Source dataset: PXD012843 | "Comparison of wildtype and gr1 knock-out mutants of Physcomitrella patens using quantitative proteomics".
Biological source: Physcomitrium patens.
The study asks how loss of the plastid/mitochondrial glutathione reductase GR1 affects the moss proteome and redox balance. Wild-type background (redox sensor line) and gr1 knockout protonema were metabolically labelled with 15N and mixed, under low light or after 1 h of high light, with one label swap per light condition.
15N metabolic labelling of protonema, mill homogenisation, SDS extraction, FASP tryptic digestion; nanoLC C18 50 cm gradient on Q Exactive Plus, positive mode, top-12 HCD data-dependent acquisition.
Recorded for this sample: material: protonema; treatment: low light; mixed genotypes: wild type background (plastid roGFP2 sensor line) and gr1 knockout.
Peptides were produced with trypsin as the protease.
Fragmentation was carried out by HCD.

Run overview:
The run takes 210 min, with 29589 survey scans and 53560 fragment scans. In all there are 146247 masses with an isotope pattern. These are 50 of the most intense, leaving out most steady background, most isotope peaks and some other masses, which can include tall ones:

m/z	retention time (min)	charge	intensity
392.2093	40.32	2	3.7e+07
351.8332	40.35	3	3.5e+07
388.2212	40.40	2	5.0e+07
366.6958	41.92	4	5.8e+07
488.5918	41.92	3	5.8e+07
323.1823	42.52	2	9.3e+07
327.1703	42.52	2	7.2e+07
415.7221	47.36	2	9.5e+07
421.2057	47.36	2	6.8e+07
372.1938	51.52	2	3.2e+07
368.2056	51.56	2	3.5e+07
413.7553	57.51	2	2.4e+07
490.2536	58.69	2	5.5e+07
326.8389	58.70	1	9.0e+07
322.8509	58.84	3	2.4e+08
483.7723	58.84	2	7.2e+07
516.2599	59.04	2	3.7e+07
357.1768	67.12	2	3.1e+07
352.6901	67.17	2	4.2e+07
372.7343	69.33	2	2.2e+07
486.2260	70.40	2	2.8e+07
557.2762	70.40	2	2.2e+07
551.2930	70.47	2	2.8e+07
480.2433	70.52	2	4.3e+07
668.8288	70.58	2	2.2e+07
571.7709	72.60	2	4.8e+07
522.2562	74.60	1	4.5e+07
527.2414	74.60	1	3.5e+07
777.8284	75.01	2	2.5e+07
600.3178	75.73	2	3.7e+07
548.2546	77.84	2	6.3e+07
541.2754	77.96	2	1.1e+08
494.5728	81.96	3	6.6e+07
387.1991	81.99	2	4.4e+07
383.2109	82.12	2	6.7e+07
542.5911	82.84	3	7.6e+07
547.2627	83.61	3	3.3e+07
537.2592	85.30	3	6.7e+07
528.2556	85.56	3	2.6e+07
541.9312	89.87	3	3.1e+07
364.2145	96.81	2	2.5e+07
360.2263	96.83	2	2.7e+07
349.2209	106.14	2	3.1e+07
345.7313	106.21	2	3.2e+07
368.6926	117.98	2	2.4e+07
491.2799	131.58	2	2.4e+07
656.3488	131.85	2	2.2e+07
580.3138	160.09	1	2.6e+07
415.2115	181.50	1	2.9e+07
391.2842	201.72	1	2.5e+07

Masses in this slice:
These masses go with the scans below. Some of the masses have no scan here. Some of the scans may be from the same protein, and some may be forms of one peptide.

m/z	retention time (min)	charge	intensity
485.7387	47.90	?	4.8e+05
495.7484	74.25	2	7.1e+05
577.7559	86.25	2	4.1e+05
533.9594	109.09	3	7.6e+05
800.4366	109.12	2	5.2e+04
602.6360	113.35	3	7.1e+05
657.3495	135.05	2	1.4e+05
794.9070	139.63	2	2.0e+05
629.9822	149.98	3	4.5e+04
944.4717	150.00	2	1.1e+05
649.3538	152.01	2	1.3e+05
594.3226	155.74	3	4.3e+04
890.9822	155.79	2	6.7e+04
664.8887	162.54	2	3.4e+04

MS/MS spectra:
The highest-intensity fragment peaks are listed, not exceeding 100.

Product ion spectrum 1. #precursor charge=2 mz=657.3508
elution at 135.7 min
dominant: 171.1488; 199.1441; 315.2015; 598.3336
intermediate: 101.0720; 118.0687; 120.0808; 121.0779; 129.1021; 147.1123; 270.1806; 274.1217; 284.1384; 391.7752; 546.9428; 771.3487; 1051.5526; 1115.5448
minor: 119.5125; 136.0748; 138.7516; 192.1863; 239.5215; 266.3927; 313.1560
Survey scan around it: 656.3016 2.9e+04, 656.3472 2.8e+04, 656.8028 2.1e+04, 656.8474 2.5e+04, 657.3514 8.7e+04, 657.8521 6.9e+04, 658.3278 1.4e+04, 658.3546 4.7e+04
Top candidate: VVAADM(ox)IPWPAK
Assignment confidence: very likely
From: UTP--glucose-1-phosphate uridylyltransferase (LOC112290168, A0A2K1L6A2)
Fragment annotation: 147.1123 is y1; 315.2015 is y3; 598.3336 is y5; 1115.5448 is y10; 199.1441 is b2; 270.1806 is b3; 129.1021 is y1-18; 1051.5526 is y10-64; 171.1488 is a2; 284.1384 is internal PW

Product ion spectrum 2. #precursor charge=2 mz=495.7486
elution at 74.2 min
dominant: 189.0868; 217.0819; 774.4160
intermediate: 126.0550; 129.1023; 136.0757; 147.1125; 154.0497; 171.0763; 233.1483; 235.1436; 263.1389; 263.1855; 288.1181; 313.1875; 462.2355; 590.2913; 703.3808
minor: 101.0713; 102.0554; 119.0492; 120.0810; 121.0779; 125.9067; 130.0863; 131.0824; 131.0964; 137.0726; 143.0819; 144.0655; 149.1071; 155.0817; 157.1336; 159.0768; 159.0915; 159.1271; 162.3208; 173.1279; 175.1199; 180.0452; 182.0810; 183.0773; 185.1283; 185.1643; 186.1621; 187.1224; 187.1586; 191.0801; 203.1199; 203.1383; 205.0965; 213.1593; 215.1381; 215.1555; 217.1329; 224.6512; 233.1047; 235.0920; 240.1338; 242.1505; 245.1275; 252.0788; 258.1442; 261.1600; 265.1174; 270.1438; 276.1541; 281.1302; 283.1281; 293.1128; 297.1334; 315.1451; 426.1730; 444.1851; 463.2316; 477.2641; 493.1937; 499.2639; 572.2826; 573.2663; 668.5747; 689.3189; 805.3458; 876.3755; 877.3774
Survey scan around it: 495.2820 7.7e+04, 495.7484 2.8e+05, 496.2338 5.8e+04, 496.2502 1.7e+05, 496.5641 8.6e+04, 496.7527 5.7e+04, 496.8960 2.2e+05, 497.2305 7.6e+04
Top candidate: SEAIQWEK
Assignment confidence: near certain
From: UTP--glucose-1-phosphate uridylyltransferase (LOC112290168, A0A2K1L6A2)
Fragment annotation: 147.1125 is y1; 276.1541 is y2; 462.2355 is y3; 590.2913 is y4; 703.3808 is y5; 774.4160 is y6; 217.0819 is b2; 288.1181 is b3; 129.1023 is y1-18; 130.0863 is y1-17; 258.1442 is y2-18; 572.2826 is y4-18; 573.2663 is y4-17; 189.0868 is a2; 157.1336 is internal AI-28; 185.1283 is internal AI; 242.1505 is internal IQ; 313.1875 is internal AIQ; 315.1451 is internal QW; 444.1851 is internal QWE; 499.2639 is internal AIQW; 101.0713 is immonium Q; 102.0554 is immonium E; 159.0915 is immonium W

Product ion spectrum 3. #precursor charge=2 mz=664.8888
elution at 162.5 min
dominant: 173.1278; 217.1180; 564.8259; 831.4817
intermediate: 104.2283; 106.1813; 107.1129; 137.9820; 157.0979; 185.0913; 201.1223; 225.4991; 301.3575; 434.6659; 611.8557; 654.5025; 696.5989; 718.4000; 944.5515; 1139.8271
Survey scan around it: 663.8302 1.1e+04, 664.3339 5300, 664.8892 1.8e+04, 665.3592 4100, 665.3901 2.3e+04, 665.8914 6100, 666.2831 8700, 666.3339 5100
Top candidate: SIPSILELESLK
Assignment confidence: very likely
From: UTP--glucose-1-phosphate uridylyltransferase (LOC112290168, A0A2K1L6A2)
Fragment annotation: 718.4000 is y6; 831.4817 is y7; 944.5515 is y8; 564.8259 is y10^2+; 201.1223 is b2; 173.1278 is a2; 157.0979 is internal PS-28; 185.0913 is internal PS

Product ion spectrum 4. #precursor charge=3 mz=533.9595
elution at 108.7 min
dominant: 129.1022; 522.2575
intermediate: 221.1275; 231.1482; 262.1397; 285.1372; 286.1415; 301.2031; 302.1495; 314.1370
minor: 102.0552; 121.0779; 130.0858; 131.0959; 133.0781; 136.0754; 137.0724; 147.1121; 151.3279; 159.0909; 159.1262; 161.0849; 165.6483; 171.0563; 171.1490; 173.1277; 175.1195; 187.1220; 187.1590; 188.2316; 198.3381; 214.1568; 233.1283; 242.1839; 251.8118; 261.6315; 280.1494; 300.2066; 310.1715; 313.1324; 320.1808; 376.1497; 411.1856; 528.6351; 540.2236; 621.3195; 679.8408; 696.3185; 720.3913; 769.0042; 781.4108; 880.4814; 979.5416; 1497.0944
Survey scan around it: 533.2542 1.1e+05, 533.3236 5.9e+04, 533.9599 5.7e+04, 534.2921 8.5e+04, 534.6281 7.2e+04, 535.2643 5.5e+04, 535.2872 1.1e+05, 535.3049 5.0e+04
Top candidate: IKPPTDEVVVPYDK
Assignment confidence: near certain
From: UTP--glucose-1-phosphate uridylyltransferase (LOC112290168, A0A2K1L6A2)
Fragment annotation: 147.1121 is y1; 262.1397 is y2; 522.2575 is y4; 261.6315 is y4^2+; 621.3195 is y5; 720.3913 is y6; 679.8408 is y12^2+; 242.1839 is b2; 781.4108 is b7; 880.4814 is b8; 979.5416 is b9; 129.1022 is y1-18; 130.0858 is y1-17; 376.1497 is internal PYD; 411.1856 is internal PPTD; 102.0552 is immonium E; 136.0754 is immonium Y

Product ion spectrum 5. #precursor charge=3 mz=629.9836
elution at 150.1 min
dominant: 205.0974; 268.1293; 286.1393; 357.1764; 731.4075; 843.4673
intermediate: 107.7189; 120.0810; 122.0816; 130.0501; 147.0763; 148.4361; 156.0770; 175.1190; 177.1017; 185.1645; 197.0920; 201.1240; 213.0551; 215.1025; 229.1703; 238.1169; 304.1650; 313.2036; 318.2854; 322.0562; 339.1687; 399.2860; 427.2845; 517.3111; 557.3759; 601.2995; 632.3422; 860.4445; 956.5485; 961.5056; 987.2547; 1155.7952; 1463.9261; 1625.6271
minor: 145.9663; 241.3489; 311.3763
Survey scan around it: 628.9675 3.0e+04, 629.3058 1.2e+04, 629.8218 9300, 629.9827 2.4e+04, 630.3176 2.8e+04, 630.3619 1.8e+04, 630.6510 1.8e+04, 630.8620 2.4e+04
Top candidate: (ac)-ATAAVESPASTEVDQLTR
Assignment confidence: near certain
From: UTP--glucose-1-phosphate uridylyltransferase (LOC112290168, A0A2K1L6A2)
Fragment annotation: 175.1190 is y1; 517.3111 is y4; 632.3422 is y5; 731.4075 is y6; 860.4445 is y7; 961.5056 is y8; 215.1025 is b2; 286.1393 is b3; 357.1764 is b4; 197.0920 is b2-18; 268.1293 is b3-18; 339.1687 is b4-18
Another precursor seems to contribute: GFVLGNDGVLLR, charge 2, m/z 630.36; its peaks: 205.0974 is b2; 304.1650 is b3; 557.3759 is y5; 843.4673 is y8; 956.5485 is y9

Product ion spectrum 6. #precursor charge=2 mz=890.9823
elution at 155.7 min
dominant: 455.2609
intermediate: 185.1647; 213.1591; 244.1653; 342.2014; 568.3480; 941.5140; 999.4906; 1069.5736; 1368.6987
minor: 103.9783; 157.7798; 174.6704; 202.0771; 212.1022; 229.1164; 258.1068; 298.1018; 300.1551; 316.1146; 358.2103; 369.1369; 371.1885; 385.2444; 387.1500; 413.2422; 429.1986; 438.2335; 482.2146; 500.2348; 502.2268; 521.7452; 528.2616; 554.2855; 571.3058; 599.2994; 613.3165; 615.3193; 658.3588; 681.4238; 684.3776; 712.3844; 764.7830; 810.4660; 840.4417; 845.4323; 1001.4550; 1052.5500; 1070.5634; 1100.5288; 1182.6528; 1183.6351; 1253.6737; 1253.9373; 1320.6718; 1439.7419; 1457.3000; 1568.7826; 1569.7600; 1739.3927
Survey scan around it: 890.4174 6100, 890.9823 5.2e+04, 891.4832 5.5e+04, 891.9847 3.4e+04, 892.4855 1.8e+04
Top candidate: LVEADALQMEIIPNPK
Assignment confidence: near certain
From: UTP--glucose-1-phosphate uridylyltransferase (LOC112290168, A0A2K1L6A2)
Fragment annotation: 244.1653 is y2; 358.2103 is y3; 455.2609 is y4; 568.3480 is y5; 681.4238 is y6; 810.4660 is y7; 941.5140 is y8; 1069.5736 is y9; 1182.6528 is y10; 1253.6737 is y11; 1368.6987 is y12; 1439.7419 is y13; 1568.7826 is y14; 213.1591 is b2; 342.2014 is b3; 413.2422 is b4; 528.2616 is b5; 599.2994 is b6; 712.3844 is b7; 840.4417 is b8; 1100.5288 is b10; 438.2335 is y4-17; 1052.5500 is y9-17; 185.1647 is a2; 385.2444 is a4; 571.3058 is a6; 212.1022 is internal PN; 229.1164 is internal VE; 258.1068 is internal ADA; 298.1018 is internal EAD-18; 300.1551 is internal VEA; 316.1146 is internal EAD; 371.1885 is internal ADAL; 387.1500 is internal EADA

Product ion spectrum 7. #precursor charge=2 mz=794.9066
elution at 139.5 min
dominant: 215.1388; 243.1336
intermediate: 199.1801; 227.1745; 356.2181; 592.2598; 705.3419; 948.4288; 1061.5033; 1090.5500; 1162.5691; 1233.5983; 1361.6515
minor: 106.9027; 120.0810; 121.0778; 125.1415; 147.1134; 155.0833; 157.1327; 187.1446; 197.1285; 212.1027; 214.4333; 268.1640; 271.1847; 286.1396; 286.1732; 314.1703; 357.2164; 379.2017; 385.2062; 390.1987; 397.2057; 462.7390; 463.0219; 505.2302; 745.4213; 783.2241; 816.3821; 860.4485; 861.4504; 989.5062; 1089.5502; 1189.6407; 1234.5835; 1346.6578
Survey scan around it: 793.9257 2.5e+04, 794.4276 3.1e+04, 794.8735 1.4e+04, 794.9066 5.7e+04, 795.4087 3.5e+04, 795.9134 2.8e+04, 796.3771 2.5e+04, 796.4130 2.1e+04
Top candidate: LELATLDQISDNEK
Assignment confidence: near certain
From: UTP--glucose-1-phosphate uridylyltransferase (LOC112290168, A0A2K1L6A2)
Fragment annotation: 147.1134 is y1; 390.1987 is y3; 505.2302 is y4; 592.2598 is y5; 705.3419 is y6; 948.4288 is y8; 1061.5033 is y9; 1162.5691 is y10; 1233.5983 is y11; 243.1336 is b2; 356.2181 is b3; 816.3821 is y7-17; 215.1388 is a2; 314.1703 is internal ELA

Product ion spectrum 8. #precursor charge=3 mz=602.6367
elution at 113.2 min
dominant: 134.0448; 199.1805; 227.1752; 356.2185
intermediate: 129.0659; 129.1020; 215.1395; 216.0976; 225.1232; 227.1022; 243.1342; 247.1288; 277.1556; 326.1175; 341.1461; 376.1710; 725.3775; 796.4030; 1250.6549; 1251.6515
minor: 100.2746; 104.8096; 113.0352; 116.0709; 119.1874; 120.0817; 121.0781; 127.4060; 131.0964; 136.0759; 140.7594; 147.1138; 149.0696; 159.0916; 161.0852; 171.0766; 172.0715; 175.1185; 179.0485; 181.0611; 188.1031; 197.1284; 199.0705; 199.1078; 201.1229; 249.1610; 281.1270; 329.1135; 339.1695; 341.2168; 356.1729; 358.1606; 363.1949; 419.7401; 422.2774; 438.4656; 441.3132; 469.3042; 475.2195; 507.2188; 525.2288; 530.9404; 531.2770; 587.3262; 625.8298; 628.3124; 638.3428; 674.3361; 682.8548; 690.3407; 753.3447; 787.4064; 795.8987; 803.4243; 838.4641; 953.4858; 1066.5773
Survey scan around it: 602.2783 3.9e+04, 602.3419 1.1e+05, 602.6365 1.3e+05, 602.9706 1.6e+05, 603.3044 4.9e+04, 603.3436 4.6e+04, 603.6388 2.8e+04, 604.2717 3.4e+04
Top candidate: TNPENPSIDLSSEFKK
Assignment confidence: near certain
From: UTP--glucose-1-phosphate uridylyltransferase (LOC112290168, A0A2K1L6A2)
Fragment annotation: 147.1138 is y1; 422.2774 is y3; 638.3428 is y5; 725.3775 is y6; 363.1949 is y6^2+; 838.4641 is y7; 419.7401 is y7^2+; 953.4858 is y8; 1066.5773 is y9; 1250.6549 is y11; 625.8298 is y11^2+; 682.8548 is y12^2+; 795.8987 is y14^2+; 530.9404 is y14^3+; 216.0976 is b2; 129.1020 is y1-18; 674.3361 is y12-17^2+; 787.4064 is y14-17^2+; 199.0705 is b2-17; 188.1031 is a2; 120.0817 is immonium F; 531.2770 is y14^3+ 13C; 796.4030 is y14^2+ 13C; 1251.6515 is y11 13C

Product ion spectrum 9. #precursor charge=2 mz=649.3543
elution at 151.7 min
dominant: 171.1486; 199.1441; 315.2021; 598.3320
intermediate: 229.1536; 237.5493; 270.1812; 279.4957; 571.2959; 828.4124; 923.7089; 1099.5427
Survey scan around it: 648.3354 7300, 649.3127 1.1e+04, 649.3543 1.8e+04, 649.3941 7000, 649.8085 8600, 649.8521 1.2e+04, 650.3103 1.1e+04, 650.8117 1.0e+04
Compared with scan 1, the neutral mass is about 15.99 Da lighter. Recurring here: that scan's b2, b3, y3 and y5. Moved by the same mass: scan 1's y10 to 1099.5427.
Top candidate: VVAADMIPWPAK
Assignment confidence: very likely
From: UTP--glucose-1-phosphate uridylyltransferase (LOC112290168, A0A2K1L6A2)
Fragment annotation: 315.2021 is y3; 598.3320 is y5; 1099.5427 is y10; 199.1441 is b2; 270.1812 is b3; 171.1486 is a2

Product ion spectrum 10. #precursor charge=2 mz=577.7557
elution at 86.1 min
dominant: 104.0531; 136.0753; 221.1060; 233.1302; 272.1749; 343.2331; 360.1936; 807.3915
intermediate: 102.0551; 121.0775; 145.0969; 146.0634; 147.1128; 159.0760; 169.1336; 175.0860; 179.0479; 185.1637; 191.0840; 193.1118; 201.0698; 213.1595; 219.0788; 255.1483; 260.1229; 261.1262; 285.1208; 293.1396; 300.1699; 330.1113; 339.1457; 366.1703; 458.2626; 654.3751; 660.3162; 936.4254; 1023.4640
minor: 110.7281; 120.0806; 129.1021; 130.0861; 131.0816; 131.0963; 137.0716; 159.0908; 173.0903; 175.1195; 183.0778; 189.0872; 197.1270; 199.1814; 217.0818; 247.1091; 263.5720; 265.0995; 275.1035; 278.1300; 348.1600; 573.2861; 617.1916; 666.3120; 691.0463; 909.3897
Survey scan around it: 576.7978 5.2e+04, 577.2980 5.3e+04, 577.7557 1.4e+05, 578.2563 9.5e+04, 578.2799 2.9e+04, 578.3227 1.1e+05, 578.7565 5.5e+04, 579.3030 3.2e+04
Top candidate: MSEFSDDPVK
Assignment confidence: near certain
From: UTP--glucose-1-phosphate uridylyltransferase (LOC112290168, A0A2K1L6A2)
Fragment annotation: 147.1128 is y1; 343.2331 is y3; 458.2626 is y4; 573.2861 is y5; 660.3162 is y6; 807.3915 is y7; 936.4254 is y8; 1023.4640 is y9; 219.0788 is b2; 129.1021 is y1-18; 130.0861 is y1-17; 201.0698 is b2-18; 330.1113 is b3-18; 191.0840 is a2; 102.0551 is immonium E; 104.0531 is immonium M; 120.0806 is immonium F

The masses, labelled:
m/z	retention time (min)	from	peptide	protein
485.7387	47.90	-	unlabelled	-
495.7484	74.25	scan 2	SEAIQWEK	UTP--glucose-1-phosphate uridylyltransferase (A0A2K1L6A2)
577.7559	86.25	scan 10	MSEFSDDPVK	UTP--glucose-1-phosphate uridylyltransferase (A0A2K1L6A2)
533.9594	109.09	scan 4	IKPPTDEVVVPYDK	UTP--glucose-1-phosphate uridylyltransferase (A0A2K1L6A2)
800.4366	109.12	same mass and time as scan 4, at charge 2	IKPPTDEVVVPYDK	UTP--glucose-1-phosphate uridylyltransferase (A0A2K1L6A2)
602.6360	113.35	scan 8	TNPENPSIDLSSEFKK	UTP--glucose-1-phosphate uridylyltransferase (A0A2K1L6A2)
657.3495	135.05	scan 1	VVAADM(ox)IPWPAK	UTP--glucose-1-phosphate uridylyltransferase (A0A2K1L6A2)
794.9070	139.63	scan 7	LELATLDQISDNEK	UTP--glucose-1-phosphate uridylyltransferase (A0A2K1L6A2)
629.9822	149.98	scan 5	(ac)-ATAAVESPASTEVDQLTR	UTP--glucose-1-phosphate uridylyltransferase (A0A2K1L6A2)
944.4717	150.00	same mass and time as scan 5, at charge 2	(ac)-ATAAVESPASTEVDQLTR	UTP--glucose-1-phosphate uridylyltransferase (A0A2K1L6A2)
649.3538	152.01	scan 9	VVAADMIPWPAK	UTP--glucose-1-phosphate uridylyltransferase (A0A2K1L6A2)
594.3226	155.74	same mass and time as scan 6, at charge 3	LVEADALQMEIIPNPK	UTP--glucose-1-phosphate uridylyltransferase (A0A2K1L6A2)
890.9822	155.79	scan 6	LVEADALQMEIIPNPK	UTP--glucose-1-phosphate uridylyltransferase (A0A2K1L6A2)
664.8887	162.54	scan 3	SIPSILELESLK	UTP--glucose-1-phosphate uridylyltransferase (A0A2K1L6A2)

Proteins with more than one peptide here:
- Scans 1, 2, 3, 4, 5, 6, 7, 8, 9 and 10: 9 peptides of UTP--glucose-1-phosphate uridylyltransferase (LOC112290168, A0A2K1L6A2). These scans cover residues 2-19, 22-35, 50-81, 177-188, 316-331, 396-411 and 421-432 of its 474 residues.